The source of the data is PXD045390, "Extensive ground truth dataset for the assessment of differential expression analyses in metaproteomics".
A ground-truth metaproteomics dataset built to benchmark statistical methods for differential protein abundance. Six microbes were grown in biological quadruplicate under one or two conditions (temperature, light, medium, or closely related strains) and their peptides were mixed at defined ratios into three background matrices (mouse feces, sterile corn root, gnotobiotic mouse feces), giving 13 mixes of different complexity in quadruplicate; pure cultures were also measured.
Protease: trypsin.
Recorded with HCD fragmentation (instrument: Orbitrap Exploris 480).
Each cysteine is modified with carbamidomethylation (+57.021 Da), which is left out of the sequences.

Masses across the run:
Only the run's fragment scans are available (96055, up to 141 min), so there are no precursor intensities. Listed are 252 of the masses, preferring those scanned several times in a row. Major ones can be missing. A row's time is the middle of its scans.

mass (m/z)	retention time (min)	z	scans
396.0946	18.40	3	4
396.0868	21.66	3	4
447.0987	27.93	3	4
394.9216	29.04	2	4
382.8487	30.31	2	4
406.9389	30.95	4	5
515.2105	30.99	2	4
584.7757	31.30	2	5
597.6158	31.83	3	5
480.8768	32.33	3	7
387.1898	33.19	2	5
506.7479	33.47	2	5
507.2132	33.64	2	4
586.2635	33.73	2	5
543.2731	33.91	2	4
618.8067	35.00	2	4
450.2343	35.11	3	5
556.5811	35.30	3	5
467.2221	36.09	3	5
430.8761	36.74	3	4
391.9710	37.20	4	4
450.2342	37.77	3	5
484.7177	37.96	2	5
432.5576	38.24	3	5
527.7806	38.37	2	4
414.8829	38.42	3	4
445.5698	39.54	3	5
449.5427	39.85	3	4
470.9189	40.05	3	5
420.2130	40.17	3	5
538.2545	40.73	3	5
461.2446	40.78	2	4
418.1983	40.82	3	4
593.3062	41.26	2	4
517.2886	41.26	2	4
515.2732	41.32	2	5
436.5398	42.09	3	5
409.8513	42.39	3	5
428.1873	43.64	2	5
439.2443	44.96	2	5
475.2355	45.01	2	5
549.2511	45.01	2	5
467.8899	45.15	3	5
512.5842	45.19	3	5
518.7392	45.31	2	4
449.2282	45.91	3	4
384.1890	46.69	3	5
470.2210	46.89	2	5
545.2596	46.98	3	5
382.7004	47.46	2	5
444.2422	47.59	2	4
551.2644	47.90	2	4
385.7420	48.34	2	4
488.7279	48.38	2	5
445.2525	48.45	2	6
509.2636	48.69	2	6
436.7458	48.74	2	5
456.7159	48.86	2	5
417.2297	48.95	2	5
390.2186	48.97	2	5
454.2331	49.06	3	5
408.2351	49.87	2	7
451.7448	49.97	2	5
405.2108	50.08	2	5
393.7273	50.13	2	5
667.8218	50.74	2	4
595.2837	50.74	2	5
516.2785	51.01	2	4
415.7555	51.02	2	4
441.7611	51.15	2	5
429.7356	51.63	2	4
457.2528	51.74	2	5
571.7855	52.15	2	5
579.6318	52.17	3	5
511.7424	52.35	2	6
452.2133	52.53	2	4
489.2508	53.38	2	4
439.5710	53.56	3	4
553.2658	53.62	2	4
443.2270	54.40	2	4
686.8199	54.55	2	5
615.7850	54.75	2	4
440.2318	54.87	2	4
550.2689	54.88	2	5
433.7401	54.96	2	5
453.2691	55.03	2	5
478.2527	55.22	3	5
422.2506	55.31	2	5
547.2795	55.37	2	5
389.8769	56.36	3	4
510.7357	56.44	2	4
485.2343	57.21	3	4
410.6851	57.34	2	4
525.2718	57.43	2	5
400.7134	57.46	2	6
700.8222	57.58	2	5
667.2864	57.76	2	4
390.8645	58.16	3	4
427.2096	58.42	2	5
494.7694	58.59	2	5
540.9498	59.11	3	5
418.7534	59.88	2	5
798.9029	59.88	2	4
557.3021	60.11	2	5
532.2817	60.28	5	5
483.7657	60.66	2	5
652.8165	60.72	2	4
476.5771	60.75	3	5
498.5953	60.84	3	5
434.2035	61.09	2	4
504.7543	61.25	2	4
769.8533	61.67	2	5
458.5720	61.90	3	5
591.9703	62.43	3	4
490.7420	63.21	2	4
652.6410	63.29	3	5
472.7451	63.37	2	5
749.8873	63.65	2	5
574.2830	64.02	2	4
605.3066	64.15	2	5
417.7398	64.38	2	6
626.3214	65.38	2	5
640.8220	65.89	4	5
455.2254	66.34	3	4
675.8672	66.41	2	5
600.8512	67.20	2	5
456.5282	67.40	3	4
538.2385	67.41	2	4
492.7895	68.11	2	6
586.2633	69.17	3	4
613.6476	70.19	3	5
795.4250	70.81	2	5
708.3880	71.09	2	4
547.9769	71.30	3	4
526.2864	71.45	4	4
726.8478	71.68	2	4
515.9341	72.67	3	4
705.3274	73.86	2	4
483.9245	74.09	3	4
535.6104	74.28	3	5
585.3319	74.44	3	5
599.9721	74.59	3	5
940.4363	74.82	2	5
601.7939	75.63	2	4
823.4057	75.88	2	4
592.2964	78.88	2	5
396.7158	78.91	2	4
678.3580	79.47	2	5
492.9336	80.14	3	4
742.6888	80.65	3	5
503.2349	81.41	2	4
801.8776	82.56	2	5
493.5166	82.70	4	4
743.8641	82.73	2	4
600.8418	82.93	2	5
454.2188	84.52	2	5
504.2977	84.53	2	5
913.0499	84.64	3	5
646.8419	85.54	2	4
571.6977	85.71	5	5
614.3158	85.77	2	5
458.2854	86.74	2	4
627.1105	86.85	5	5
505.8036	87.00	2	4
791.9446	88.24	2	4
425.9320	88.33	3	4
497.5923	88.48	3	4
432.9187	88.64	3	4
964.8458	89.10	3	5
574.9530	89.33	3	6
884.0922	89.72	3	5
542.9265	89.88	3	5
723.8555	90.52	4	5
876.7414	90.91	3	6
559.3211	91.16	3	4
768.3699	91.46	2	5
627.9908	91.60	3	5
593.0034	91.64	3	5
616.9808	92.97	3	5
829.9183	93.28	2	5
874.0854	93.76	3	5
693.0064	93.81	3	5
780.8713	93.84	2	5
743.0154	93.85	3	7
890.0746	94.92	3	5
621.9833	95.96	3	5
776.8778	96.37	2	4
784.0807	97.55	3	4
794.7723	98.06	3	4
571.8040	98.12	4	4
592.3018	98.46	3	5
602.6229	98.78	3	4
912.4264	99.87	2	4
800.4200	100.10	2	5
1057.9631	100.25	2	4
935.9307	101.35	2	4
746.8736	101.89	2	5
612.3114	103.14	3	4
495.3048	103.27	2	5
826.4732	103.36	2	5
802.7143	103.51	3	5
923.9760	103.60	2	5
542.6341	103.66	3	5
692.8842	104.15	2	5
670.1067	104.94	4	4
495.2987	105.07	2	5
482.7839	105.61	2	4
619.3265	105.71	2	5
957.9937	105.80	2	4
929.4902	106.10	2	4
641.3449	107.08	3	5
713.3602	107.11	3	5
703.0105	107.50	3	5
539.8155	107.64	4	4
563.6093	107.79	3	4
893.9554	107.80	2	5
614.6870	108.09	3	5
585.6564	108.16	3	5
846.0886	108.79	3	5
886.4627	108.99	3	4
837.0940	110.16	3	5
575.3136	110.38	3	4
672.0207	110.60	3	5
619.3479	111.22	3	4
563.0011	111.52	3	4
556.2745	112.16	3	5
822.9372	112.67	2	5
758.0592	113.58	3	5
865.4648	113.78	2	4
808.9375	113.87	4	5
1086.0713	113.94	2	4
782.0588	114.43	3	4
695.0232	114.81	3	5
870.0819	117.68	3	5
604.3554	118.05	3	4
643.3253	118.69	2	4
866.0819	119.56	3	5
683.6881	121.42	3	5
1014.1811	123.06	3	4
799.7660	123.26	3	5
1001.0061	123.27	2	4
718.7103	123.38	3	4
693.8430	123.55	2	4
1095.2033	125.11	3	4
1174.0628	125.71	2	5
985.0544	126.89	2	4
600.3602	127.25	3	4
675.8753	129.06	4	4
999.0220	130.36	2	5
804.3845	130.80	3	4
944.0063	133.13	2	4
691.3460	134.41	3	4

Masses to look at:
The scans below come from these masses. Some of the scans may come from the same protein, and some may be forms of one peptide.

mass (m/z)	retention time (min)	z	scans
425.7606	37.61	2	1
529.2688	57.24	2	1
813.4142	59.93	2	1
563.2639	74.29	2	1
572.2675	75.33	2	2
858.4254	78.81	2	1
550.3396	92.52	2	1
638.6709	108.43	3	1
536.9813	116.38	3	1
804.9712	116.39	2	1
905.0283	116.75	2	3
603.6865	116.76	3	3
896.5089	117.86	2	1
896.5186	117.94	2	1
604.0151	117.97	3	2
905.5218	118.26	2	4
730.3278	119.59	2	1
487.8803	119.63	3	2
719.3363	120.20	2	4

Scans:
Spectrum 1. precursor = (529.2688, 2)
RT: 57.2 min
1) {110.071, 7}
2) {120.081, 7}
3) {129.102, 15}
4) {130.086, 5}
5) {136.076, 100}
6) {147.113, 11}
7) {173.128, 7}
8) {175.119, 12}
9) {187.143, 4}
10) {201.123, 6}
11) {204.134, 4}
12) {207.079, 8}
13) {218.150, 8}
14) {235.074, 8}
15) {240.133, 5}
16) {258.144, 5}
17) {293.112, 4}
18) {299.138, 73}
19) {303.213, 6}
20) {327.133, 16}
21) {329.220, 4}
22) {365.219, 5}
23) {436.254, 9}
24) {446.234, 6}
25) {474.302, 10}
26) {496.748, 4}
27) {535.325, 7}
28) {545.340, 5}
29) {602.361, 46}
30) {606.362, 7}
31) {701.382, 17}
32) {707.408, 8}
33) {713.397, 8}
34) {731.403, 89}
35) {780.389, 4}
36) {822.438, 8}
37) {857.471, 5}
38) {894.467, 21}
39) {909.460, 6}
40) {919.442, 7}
First choice: YYEGASVIR
Certainty: secure
Source protein: Small ribosomal subunit protein uS8 (rpsH, Q1MIC7, Rhizobium johnstonii)
Annotation:
ion	m/z
immonium Y	136.076
y(1)	175.119
internal ASV-H2O	240.133
internal ASV	258.144
internal YE	293.112
a(2)	299.138
b(2)	327.133
y(4)	474.302
y(5)	545.340
y(6)	602.361
y(7)-H2O	713.397
y(7)	731.403
y(8)	894.467

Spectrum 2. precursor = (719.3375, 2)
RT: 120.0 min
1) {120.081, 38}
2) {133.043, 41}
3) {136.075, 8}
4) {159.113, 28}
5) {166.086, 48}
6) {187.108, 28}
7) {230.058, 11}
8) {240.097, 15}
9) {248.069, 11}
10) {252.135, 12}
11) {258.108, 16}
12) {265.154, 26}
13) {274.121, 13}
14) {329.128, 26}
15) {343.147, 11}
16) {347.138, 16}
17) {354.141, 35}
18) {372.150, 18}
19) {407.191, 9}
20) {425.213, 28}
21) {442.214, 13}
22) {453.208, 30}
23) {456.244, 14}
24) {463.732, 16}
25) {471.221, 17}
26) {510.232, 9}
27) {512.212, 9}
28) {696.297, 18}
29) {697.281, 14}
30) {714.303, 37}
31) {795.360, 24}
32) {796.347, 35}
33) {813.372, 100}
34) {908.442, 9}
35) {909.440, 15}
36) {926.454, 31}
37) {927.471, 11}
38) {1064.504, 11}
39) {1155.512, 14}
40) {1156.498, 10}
First choice: EQNVGGEVLCSVF
Certainty: secure
Source protein: Small ribosomal subunit protein uS8 (rpsH, Q1MIC7, Rhizobium johnstonii)
Annotation:
ion	m/z
immonium F	120.081
immonium C(cam)	133.043
internal SV-CO	159.113
y(1)	166.086
internal SV	187.108
internal CS-H2O	230.058
b(2)-H2O	240.097
internal CS	248.069
b(2)	258.108
y(2)	265.154
internal LC	274.121
internal CSV-H2O	329.128
internal CSV	347.138
b(3)-H2O	354.141
b(3)	372.150
b(4)-H2O	453.208
b(4)	471.221
b(5)-H2O	510.232
y(4)	512.212
b(7)-H2O	696.297
b(7)-NH3	697.281
b(7)	714.303
b(8)-H2O	795.360
b(8)-NH3	796.347
b(8)	813.372
b(9)-H2O	908.442
b(9)	926.454
b(11)-H2O	1155.512
b(11)-NH3	1156.498

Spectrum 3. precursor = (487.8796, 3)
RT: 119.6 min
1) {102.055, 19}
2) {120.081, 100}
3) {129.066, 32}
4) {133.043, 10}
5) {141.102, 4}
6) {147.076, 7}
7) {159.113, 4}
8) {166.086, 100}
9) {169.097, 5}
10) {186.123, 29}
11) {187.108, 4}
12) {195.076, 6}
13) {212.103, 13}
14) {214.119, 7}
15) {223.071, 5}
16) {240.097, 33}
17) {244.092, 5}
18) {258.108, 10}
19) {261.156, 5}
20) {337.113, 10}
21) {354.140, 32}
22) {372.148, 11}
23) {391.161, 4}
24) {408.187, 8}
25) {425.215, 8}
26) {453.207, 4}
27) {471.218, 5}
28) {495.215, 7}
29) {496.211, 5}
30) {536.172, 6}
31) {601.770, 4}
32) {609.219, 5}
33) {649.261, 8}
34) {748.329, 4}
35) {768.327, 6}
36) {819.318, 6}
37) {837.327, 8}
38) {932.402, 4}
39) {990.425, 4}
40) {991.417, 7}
First choice: unknown

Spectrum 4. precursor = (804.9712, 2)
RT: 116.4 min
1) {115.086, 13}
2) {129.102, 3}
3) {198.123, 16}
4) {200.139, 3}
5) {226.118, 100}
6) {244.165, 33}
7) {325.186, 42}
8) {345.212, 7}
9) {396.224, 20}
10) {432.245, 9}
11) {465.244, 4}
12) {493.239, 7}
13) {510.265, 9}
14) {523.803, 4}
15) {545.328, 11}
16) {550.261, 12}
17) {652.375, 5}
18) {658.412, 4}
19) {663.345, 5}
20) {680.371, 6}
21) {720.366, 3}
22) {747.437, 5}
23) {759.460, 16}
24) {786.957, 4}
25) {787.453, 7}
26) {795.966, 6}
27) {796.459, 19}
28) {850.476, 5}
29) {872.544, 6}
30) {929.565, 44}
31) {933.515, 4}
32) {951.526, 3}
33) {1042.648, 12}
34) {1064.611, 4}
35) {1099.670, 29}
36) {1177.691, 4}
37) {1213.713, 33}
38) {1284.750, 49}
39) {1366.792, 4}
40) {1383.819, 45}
First choice: PQVANGLGITILSTPK
Certainty: secure
Source protein: Small ribosomal subunit protein uS8 (rpsH, Q1MIC7, Rhizobium johnstonii)
Annotation:
ion	m/z
y(1)-H2O	129.102
a(2)	198.123
b(2)	226.118
y(2)	244.165
b(3)	325.186
y(3)	345.212
b(4)	396.224
y(4)	432.245
b(5)-NH3	493.239
b(5)	510.265
y(5)	545.328
b(6)-NH3	550.261
a(7)	652.375
y(6)	658.412
b(7)-NH3	663.345
b(7)	680.371
b(8)-NH3	720.366
y(15)-H2O++	747.437
y(7)	759.460
parent-H2O++	795.966
parent-NH3++	796.459
b(9)	850.476
y(8)	872.544
y(9)	929.565
b(10)-H2O	933.515
b(10)	951.526
y(10)	1042.648
b(11)	1064.611
y(11)	1099.670
b(12)	1177.691
y(12)	1213.713
y(13)	1284.750
y(14)-NH3	1366.792
y(14)	1383.819

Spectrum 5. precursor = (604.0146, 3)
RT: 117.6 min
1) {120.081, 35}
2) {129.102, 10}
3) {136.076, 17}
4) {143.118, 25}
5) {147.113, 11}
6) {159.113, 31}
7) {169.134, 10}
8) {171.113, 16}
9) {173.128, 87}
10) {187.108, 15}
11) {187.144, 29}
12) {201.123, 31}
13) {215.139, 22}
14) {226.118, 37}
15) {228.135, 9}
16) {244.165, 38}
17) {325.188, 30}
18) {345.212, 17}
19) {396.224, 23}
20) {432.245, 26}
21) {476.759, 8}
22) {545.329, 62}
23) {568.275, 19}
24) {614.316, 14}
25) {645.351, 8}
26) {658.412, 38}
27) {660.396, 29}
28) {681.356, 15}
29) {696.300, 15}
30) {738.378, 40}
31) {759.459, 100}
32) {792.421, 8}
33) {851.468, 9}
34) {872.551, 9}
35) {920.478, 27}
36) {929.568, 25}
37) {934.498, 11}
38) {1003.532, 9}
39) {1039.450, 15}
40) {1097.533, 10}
Against scan 4, this peptide measures about 201.09 Da heavier. The peaks in common include scan 4's y(2), y(3), y(4), y(5), y(6), y(7), y(8) and y(9).
First choice: SIPQVAN(+0.98)GLGITILSTPK
Certainty: probable
Source protein: Small ribosomal subunit protein uS8 (rpsH, Q1MIC7, Rhizobium johnstonii)
Annotation:
ion	m/z
y(1)-H2O	129.102
internal VA-CO	143.118
y(1)	147.113
internal VA	171.113
a(2)	173.128
internal IT-CO	187.144
b(2)	201.123
internal IT	215.139
internal PQ	226.118
internal QV	228.135
y(2)	244.165
internal PQV	325.188
y(3)	345.212
internal PQVA	396.224
y(4)	432.245
y(5)	545.329
internal PQVAN(+0.98)G	568.275
y(6)	658.412
y(7)	759.459
y(8)	872.551
b(10)-H2O	920.478
y(9)	929.568

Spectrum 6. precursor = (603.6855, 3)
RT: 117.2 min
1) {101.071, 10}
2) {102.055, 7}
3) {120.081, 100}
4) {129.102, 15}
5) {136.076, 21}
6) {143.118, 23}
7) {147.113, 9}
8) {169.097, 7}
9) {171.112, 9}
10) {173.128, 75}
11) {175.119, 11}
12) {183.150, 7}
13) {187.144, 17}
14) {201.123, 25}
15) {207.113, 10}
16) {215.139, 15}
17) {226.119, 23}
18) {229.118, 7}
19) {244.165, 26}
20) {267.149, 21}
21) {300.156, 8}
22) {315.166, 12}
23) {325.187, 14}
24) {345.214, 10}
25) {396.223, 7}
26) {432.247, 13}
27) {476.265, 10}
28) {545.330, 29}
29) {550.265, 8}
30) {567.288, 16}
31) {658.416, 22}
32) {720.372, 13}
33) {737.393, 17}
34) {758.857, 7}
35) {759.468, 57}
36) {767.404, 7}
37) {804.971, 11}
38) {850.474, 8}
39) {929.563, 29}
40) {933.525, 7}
Compared with scan 5, the neutral mass is about 0.99 Da lighter. Recurring here: that scan's y(1), y(2), y(3), y(4), y(5), y(6), y(7) and y(9).
First choice: SIPQVANGLGITILSTPK
Certainty: secure
Source protein: Small ribosomal subunit protein uS8 (rpsH, Q1MIC7, Rhizobium johnstonii)
Annotation:
ion	m/z
immonium Q	101.071
y(1)-H2O	129.102
internal VA-CO	143.118
y(1)	147.113
internal VA	171.112
a(2)	173.128
internal IT-CO	187.144
b(2)	201.123
internal IT	215.139
internal PQ	226.119
y(2)	244.165
internal PQV	325.187
y(3)	345.214
internal PQVA	396.223
y(4)	432.247
y(5)	545.330
internal PQVANG	567.288
y(6)	658.416
y(7)	759.468
b(8)	767.404
y(16)++	804.971
y(9)	929.563

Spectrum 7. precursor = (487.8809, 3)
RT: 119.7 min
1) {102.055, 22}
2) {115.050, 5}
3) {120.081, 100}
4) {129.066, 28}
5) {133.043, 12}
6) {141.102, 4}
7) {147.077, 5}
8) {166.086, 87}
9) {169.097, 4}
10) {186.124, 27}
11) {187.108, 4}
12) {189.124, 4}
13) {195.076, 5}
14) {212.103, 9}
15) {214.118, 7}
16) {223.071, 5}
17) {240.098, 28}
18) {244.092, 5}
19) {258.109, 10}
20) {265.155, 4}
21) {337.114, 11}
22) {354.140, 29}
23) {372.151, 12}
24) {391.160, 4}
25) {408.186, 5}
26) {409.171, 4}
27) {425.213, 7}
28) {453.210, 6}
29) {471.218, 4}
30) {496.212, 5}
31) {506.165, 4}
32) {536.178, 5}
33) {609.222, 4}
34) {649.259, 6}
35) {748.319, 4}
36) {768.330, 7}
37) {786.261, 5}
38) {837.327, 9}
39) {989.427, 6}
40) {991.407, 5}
First choice: not identified

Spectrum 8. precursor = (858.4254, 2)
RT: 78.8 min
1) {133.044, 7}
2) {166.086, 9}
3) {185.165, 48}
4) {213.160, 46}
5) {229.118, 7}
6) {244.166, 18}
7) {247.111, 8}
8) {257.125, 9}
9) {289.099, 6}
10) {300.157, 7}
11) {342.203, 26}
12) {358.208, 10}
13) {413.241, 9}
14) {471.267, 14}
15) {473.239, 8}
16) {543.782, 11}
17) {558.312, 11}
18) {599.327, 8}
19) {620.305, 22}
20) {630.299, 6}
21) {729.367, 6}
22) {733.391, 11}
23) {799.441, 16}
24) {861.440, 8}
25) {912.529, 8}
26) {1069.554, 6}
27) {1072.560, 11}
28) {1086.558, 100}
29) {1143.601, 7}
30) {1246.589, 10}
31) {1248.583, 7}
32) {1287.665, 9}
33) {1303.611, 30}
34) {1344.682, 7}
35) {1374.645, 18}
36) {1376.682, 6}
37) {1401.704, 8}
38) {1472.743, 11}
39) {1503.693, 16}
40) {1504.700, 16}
First choice: IVEAGCPQQIFDNPK
Certainty: secure
Source protein: ATP-binding component of ABC transporter (pRL120734, Q1M383, Rhizobium johnstonii)
Annotation:
ion	m/z
immonium C(cam)	133.044
a(2)	185.165
b(2)	213.160
internal VE	229.118
y(2)	244.166
internal QQ	257.125
internal AGC	289.099
internal VEA	300.157
b(3)	342.203
y(3)	358.208
b(4)	413.241
y(4)	473.239
y(9)++	543.782
y(5)	620.305
y(6)	733.391
y(7)	861.440
y(9)	1086.558
y(10)	1246.589
y(11)	1303.611
y(12)	1374.645
y(13)	1503.693
y(13) isotope	1504.700

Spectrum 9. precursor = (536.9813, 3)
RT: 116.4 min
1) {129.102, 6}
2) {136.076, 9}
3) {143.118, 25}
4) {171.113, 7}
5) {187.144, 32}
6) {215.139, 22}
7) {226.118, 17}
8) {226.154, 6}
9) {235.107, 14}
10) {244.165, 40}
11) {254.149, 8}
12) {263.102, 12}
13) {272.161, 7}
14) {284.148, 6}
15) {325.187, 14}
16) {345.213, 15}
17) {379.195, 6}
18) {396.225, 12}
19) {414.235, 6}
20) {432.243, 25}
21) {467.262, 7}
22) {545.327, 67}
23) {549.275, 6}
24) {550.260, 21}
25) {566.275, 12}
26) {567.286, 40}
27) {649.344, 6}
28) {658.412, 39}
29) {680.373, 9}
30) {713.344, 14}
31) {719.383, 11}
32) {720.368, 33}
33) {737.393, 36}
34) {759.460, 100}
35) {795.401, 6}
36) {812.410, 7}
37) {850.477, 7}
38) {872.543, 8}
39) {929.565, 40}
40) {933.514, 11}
Same neutral mass as scan 4, in a different charge state and at about the same time. Shared peaks include scan 4's y(2), y(3), y(4), y(5), y(6), y(7), y(8) and y(9).
First choice: PQVANGLGITILSTPK
Certainty: secure
Source protein: Small ribosomal subunit protein uS8 (rpsH, Q1MIC7, Rhizobium johnstonii)
Annotation:
ion	m/z
y(1)-H2O	129.102
internal VA-CO	143.118
internal VA	171.113
internal IT-CO	187.144
internal IT	215.139
b(2)	226.118
y(2)-H2O	226.154
y(2)	244.165
internal GIT-H2O	254.149
internal GIT	272.161
b(3)	325.187
y(3)	345.213
b(4)-NH3	379.195
b(4)	396.225
y(4)-H2O	414.235
y(4)	432.243
y(5)	545.327
b(6)-H2O	549.275
b(6)-NH3	550.260
b(6)	567.286
y(6)	658.412
b(7)	680.373
b(8)-H2O	719.383
b(8)-NH3	720.368
b(8)	737.393
y(7)	759.460
b(9)	850.477
y(8)	872.543
y(9)	929.565
b(10)-H2O	933.514

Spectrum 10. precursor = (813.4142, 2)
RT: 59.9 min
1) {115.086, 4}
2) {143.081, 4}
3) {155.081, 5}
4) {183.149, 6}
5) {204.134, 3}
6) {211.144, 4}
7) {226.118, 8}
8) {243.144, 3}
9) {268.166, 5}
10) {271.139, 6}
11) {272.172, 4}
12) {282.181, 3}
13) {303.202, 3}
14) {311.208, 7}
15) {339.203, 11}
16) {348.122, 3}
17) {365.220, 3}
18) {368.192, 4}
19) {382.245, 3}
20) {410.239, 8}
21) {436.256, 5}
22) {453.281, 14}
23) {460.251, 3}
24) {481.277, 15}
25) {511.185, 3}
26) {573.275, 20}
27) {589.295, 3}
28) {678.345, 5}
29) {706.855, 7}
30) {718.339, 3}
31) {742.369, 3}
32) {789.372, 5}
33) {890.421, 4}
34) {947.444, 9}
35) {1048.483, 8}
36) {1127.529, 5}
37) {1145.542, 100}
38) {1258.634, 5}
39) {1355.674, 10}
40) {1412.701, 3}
First choice: AAAGPLPTGTAEESTPR
Certainty: secure
Source protein: ATP-binding component of ABC transporter (pRL120734, Q1M383, Rhizobium johnstonii)
Annotation:
ion	m/z
a(2)	115.086
b(2)	143.081
internal GP	155.081
internal PL-CO	183.149
internal PL	211.144
internal AGP	226.118
a(4)	243.144
internal GPL	268.166
b(4)	271.139
y(2)	272.172
internal AGPL	339.203
internal GPLP	365.220
b(5)	368.192
a(6)	453.281
y(4)	460.251
b(6)	481.277
y(11)++	573.275
y(5)	589.295
y(13)++	678.345
y(14)++	706.855
y(6)	718.339
y(15)++	742.369
y(7)	789.372
y(8)	890.421
y(9)	947.444
y(10)	1048.483
y(11)-H2O	1127.529
y(11)	1145.542
y(12)	1258.634
y(13)	1355.674
y(14)	1412.701

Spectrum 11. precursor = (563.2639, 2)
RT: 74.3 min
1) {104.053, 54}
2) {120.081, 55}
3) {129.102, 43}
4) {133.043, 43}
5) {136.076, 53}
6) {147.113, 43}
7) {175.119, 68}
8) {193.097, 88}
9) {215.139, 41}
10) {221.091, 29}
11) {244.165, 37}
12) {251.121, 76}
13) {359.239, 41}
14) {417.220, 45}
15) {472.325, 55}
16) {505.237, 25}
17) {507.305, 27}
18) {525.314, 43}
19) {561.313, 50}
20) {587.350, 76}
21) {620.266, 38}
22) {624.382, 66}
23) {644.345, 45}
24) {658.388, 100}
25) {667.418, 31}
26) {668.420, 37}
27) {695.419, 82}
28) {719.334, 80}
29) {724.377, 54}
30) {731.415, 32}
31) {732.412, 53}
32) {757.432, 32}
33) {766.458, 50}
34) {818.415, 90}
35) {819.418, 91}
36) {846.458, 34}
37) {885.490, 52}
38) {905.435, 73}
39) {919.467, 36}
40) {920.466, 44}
First choice: GYSVVDFGN(-17.03)GK
Certainty: favoured
Source protein: Small ribosomal subunit protein uS8 (rpsH, Q1MIC7, Rhizobium johnstonii), if the peptide is right
Annotation:
ion	m/z
immonium F	120.081
y(1)-H2O	129.102
immonium Y	136.076
y(1)	147.113
a(2)	193.097
b(2)	221.091
y(5)	505.237
y(6)	620.266
y(7)	719.334
y(9)	905.435

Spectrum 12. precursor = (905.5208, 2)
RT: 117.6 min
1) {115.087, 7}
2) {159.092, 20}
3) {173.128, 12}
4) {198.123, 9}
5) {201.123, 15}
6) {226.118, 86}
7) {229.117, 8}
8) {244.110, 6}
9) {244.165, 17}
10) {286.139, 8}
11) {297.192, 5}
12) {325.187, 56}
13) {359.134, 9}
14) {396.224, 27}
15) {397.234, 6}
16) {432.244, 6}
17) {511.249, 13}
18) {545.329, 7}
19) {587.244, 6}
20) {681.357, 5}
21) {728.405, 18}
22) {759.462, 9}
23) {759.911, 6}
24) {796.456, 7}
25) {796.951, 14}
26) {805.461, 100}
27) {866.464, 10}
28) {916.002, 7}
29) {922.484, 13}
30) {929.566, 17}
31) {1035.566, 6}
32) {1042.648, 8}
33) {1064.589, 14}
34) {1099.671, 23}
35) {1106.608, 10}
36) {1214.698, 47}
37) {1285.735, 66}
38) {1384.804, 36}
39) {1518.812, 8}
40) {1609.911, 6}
The same neutral mass as scan 5, at another charge and at about the same time. Recurring here: scan 5's b(2), y(2), y(4), y(5), y(7) and y(9).
First choice: SIPQVAN(+0.98)GLGITILSTPK
Certainty: secure
Source protein: Small ribosomal subunit protein uS8 (rpsH, Q1MIC7, Rhizobium johnstonii)
Annotation:
ion	m/z
a(2)	173.128
internal PQ-CO	198.123
b(2)	201.123
internal PQ	226.118
y(2)	244.165
internal VAN(+0.98)	286.139
internal PQV	325.187
internal PQVA	396.224
y(4)	432.244
internal PQVAN(+0.98)	511.249
y(5)	545.329
y(7)	759.462
y(16)-H2O++	796.456
y(16)-NH3++	796.951
y(16)++	805.461
y(9)	929.566
y(10)	1042.648
y(11)	1099.671
y(12)	1214.698
y(13)	1285.735
y(14)	1384.804
y(16)	1609.911

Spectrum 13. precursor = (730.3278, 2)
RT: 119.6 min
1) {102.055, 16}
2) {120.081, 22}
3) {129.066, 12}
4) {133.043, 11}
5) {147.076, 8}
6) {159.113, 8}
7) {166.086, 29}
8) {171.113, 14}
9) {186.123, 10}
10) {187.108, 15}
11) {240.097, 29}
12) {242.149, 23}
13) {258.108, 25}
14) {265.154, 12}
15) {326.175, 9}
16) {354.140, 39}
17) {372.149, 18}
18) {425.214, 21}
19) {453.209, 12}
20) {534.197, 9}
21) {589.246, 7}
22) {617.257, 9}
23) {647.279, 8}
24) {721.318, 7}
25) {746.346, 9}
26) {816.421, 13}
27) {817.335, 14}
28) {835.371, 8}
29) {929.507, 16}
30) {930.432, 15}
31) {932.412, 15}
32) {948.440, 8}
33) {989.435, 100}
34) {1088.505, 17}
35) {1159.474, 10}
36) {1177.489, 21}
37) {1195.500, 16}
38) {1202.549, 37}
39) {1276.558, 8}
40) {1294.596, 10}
First choice: no peptide assigned

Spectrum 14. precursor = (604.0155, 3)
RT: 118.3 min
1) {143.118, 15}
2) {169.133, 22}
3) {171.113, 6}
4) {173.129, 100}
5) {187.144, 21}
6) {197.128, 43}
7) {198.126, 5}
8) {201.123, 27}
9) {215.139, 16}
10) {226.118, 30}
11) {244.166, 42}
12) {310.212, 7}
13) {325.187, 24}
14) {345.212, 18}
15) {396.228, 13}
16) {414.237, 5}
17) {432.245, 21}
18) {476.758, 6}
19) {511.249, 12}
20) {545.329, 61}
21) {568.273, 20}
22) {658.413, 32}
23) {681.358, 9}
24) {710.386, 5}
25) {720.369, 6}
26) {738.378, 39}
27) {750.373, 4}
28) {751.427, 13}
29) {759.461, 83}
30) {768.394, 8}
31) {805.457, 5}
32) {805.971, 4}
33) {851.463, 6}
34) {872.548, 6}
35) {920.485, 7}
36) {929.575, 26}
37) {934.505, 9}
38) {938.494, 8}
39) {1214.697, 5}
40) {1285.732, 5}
Same neutral mass as scan 12, in a different charge state. Recurring here: scan 12's y(2), y(4), y(5), y(7), y(9), y(12), y(13) and y(16)++.
First choice: SIPQVAN(+0.98)GLGITILSTPK
Certainty: probable
Source protein: Small ribosomal subunit protein uS8 (rpsH, Q1MIC7, Rhizobium johnstonii)
Annotation:
ion	m/z
internal VA-CO	143.118
internal VA	171.113
a(2)	173.129
internal IT-CO	187.144
internal IT-H2O	197.128
internal PQ-CO	198.126
b(2)	201.123
internal IT	215.139
internal PQ	226.118
y(2)	244.166
internal PQV	325.187
y(3)	345.212
y(4)-H2O	414.237
y(4)	432.245
internal PQVAN(+0.98)	511.249
y(5)	545.329
internal PQVAN(+0.98)G	568.273
y(6)	658.413
b(8)-H2O	750.373
y(7)	759.461
b(8)	768.394
y(16)++	805.457
y(8)	872.548
b(10)-H2O	920.485
y(9)	929.575
b(10)	938.494
y(12)	1214.697
y(13)	1285.732

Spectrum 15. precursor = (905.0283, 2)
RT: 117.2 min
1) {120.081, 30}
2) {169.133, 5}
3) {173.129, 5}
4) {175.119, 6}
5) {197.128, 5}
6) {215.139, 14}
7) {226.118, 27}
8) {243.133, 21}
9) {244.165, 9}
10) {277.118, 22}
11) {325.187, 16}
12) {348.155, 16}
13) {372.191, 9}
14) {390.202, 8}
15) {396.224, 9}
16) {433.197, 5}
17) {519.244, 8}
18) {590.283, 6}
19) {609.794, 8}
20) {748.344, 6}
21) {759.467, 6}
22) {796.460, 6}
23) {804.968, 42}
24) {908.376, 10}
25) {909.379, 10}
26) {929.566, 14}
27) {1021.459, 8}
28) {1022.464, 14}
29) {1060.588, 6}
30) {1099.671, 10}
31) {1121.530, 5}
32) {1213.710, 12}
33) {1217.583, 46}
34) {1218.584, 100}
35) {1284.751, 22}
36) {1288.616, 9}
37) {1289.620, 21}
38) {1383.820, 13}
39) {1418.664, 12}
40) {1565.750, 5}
The same neutral mass as scan 6, in a different charge state and at about the same time. The peaks in common include that scan's y(2), y(7), y(9) and y(16)++.
First choice: SIPQVANGLGITILSTPK
Certainty: probable
Source protein: Small ribosomal subunit protein uS8 (rpsH, Q1MIC7, Rhizobium johnstonii)
Annotation:
ion	m/z
a(2)	173.129
y(2)	244.165
internal PQV	325.187
internal PQVA	396.224
y(7)	759.467
y(16)-NH3++	796.460
y(16)++	804.968
y(9)	929.566
y(11)	1099.671
y(12)	1213.710
y(13)	1284.751
y(14)	1383.820
Probable second peptide in the scan: ELFEAPVLCSLDEER (2+, m/z 903.93): y(1) 175.119, b(2) 243.133, b(3) 390.202, b(4) 519.244, b(5) 590.283, y(6) 748.344, y(7) 908.376, y(8) 1021.459, y(10) 1217.583, y(11) 1288.616

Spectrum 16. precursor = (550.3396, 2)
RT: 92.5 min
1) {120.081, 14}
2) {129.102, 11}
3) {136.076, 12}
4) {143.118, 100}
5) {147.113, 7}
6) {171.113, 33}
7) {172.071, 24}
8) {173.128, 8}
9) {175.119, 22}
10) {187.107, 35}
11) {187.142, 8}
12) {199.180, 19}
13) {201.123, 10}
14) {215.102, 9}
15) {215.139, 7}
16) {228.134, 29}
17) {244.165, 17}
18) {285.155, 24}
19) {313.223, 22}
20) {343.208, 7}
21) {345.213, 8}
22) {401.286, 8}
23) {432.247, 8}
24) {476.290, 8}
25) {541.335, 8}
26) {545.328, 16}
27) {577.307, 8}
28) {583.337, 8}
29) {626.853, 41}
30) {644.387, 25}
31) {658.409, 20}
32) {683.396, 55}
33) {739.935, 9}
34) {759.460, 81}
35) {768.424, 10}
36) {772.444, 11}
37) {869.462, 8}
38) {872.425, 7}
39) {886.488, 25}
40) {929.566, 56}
Compared with scan 9, this peptide measures about 509.26 Da lighter. The peaks in common include that scan's y(2), y(3), y(4), y(5), y(6), y(7) and y(9). Moved by the same mass: that scan's b(7) to 171.113 (b(2) here), b(8) to 228.134 (b(3) here).
First choice: GLGITILSTPK
Certainty: secure
Source protein: Small ribosomal subunit protein uS8 (rpsH, Q1MIC7, Rhizobium johnstonii)
Annotation:
ion	m/z
y(1)-H2O	129.102
a(2)	143.118
y(1)	147.113
b(2)	171.113
internal LS-CO	173.128
internal LS	201.123
internal IT	215.139
b(3)	228.134
y(2)	244.165
y(3)	345.213
y(4)	432.247
parent-H2O++	541.335
y(5)	545.328
y(6)	658.409
y(7)	759.460
y(9)	929.566

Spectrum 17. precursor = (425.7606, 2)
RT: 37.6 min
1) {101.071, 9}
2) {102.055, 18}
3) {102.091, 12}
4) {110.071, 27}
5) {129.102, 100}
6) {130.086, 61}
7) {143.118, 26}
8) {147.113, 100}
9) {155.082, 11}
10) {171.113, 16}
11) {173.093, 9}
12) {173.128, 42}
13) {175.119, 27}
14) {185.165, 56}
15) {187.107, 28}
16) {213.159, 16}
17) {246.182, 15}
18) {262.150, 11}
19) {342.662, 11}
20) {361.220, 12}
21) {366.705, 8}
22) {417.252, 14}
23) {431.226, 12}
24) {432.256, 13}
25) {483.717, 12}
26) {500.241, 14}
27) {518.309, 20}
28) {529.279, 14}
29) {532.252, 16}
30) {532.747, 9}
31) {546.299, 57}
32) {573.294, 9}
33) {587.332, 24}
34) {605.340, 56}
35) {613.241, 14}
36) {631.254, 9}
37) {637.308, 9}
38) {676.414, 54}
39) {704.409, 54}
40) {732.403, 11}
First choice: RVYVSVK
Certainty: uncertain
Source protein: Small ribosomal subunit protein uS8 (rpsH, Q1MIC7, Rhizobium johnstonii), if the peptide is right
Annotation:
ion	m/z
y(1)-H2O	129.102
y(1)-NH3	130.086
y(1)	147.113
y(2)	246.182
parent-NH3++	417.252
b(4)	518.309
b(5)-H2O	587.332
b(5)	605.340
a(6)	676.414
b(6)	704.409

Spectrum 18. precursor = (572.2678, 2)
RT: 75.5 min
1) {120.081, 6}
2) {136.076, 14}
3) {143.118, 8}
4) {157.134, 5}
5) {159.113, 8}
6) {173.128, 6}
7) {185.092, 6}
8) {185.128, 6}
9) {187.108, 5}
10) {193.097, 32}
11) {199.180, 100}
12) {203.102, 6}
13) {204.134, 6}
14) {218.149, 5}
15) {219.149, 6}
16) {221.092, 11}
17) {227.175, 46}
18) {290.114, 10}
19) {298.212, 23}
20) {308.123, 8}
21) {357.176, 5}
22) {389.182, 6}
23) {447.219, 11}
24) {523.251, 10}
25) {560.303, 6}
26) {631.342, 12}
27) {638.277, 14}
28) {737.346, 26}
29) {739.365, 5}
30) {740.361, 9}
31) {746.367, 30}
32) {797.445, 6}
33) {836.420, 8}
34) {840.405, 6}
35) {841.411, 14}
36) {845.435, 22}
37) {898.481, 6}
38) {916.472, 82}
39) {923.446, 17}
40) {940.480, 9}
First choice: GYSVVDFGN(+0.98)GK
Certainty: probable
Source protein: Small ribosomal subunit protein uS8 (rpsH, Q1MIC7, Rhizobium johnstonii)
Annotation:
ion	m/z
immonium F	120.081
immonium Y	136.076
y(2)-NH3	187.108
a(2)	193.097
y(2)	204.134
b(2)	221.092
b(3)-H2O	290.114
b(3)	308.123
b(4)-H2O	389.182
y(5)	523.251
y(6)	638.277
y(7)	737.346
y(8)	836.420
y(9)	923.446

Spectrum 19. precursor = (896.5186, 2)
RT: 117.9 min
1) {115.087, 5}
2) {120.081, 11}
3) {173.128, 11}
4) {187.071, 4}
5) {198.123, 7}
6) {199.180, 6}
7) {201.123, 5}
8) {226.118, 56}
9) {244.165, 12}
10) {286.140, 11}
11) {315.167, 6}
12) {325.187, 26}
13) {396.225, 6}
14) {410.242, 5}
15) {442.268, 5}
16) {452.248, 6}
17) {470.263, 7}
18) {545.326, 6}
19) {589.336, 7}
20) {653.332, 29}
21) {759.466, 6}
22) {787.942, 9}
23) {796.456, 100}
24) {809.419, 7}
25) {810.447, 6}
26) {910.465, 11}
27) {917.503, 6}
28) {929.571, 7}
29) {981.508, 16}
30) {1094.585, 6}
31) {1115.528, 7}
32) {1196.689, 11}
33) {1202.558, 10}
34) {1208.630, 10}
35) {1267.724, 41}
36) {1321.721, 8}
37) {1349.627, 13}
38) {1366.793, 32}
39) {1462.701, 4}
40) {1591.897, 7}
First choice: SIPQVAN(-17.03)GLGITILSTPK
Certainty: uncertain
Source protein: Small ribosomal subunit protein uS8 (rpsH, Q1MIC7, Rhizobium johnstonii), if the peptide is right
Annotation:
ion	m/z
a(2)	173.128
internal PQ-CO	198.123
b(2)	201.123
internal PQ	226.118
y(2)	244.165
internal STP	286.140
internal PQV	325.187
internal PQVA	396.225
y(5)	545.326
y(7)	759.466
y(16)-NH3++	787.942
y(16)++	796.456
y(9)	929.571
y(12)	1196.689
y(13)	1267.724
y(14)	1366.793
y(16)	1591.897

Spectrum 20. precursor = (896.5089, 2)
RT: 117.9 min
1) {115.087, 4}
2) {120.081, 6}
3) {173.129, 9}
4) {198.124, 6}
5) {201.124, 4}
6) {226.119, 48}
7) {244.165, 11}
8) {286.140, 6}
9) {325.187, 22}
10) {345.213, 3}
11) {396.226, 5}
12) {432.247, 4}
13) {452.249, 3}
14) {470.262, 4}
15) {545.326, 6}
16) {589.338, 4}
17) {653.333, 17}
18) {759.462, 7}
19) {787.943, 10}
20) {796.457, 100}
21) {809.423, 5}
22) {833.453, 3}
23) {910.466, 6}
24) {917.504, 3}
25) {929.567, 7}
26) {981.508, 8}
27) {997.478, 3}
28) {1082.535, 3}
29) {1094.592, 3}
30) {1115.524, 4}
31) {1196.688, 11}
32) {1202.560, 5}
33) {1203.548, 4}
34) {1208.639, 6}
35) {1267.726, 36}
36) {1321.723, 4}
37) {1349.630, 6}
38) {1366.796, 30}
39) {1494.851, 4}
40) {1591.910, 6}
Against scan 6, this peptide measures about 17.03 Da lighter. Shared peaks include that scan's b(2), y(2), y(3), y(4), y(5), y(7) and y(9). Shifted by that mass, divided by the ion's charge: that scan's y(16)++ to 796.457.
First choice: SIPQVAN(-17.03)GLGITILSTPK
Certainty: favoured
Source protein: Small ribosomal subunit protein uS8 (rpsH, Q1MIC7, Rhizobium johnstonii), if the peptide is right
Annotation:
ion	m/z
a(2)	173.129
internal PQ-CO	198.124
b(2)	201.124
internal PQ	226.119
y(2)	244.165
internal STP	286.140
internal PQV	325.187
y(3)	345.213
internal PQVA	396.226
y(4)	432.247
y(5)	545.326
y(7)	759.462
y(16)-NH3++	787.943
y(16)++	796.457
y(9)	929.567
y(12)	1196.688
y(13)	1267.726
y(14)	1366.796
y(15)	1494.851
y(16)	1591.910

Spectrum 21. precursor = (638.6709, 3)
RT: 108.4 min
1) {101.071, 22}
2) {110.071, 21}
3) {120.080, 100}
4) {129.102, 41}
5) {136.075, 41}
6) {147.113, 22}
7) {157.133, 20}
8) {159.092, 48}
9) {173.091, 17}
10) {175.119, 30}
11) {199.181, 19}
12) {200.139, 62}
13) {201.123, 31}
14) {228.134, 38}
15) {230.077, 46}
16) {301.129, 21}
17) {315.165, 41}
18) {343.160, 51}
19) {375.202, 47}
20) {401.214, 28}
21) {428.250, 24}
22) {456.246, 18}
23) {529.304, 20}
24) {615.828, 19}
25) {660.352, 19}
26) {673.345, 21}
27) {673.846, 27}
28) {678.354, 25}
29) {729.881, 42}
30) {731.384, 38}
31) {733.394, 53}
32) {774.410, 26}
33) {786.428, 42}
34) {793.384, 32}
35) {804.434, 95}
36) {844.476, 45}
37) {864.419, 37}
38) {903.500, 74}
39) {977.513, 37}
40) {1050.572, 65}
First choice: GGDILLDGESILAMKPER
Certainty: secure
Source protein: ATP-binding component of ABC transporter (pRL120734, Q1M383, Rhizobium johnstonii)
Annotation:
ion	m/z
y(1)	175.119
b(3)	230.077
a(4)	315.165
b(4)	343.160
y(3)	401.214
a(5)	428.250
b(5)	456.246
y(4)	529.304
y(11)++	615.828
y(5)	660.352
y(12)++	673.345
y(12)++ isotope	673.846
y(13)++	729.881
y(6)	731.384
y(14)++	786.428
y(7)	844.476
Probable second peptide in the scan: NLFVAGFLGSPR (2+, m/z 639.35): b(2) 228.134, b(3) 375.202, y(7) 733.394, y(8) 804.434, y(9) 903.500, y(10) 1050.572

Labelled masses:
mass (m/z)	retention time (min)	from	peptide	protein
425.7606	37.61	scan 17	RVYVSVK (only a guess)	rpsH, if the peptide is right
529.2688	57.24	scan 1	YYEGASVIR	rpsH
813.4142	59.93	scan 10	AAAGPLPTGTAEESTPR	ATP-binding component of ABC transporter (Q1M383)
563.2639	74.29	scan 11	GYSVVDFGN(-17.03)GK (uncertain)	rpsH, if the peptide is right
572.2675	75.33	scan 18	GYSVVDFGN(+0.98)GK	rpsH
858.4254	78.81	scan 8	IVEAGCPQQIFDNPK	ATP-binding component of ABC transporter (Q1M383)
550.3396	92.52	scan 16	GLGITILSTPK	rpsH
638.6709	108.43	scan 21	GGDILLDGESILAMKPER	ATP-binding component of ABC transporter (Q1M383)
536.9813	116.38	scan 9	PQVANGLGITILSTPK	rpsH
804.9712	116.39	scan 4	PQVANGLGITILSTPK	rpsH
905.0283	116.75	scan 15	SIPQVANGLGITILSTPK	rpsH
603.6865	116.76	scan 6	SIPQVANGLGITILSTPK	rpsH
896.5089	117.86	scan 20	SIPQVAN(-17.03)GLGITILSTPK (uncertain)	rpsH, if the peptide is right
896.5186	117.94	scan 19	SIPQVAN(-17.03)GLGITILSTPK (only a guess)	rpsH, if the peptide is right
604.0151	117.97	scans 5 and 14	SIPQVAN(+0.98)GLGITILSTPK	rpsH
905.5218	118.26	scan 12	SIPQVAN(+0.98)GLGITILSTPK	rpsH
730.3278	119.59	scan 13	unknown	-
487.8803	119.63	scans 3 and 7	unknown	-
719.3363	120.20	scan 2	EQNVGGEVLCSVF	rpsH

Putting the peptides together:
- Scans 1, 2, 4, 5, 6, 9, 12, 14, 15, 16 and 18: 6 peptides of Small ribosomal subunit protein uS8 (rpsH, Q1MIC7, Rhizobium johnstonii). These scans cover residues 48-58, 67-75, 93-110 and 120-132 of its 132 residues. Scans 11, 17, 19 and 20 may belong here too.
- Scans 8, 10 and 21: 3 peptides of ATP-binding component of ABC transporter (pRL120734, Q1M383, Rhizobium johnstonii). These scans cover residues 253-269, 328-345 and 485-499 of its 511 residues.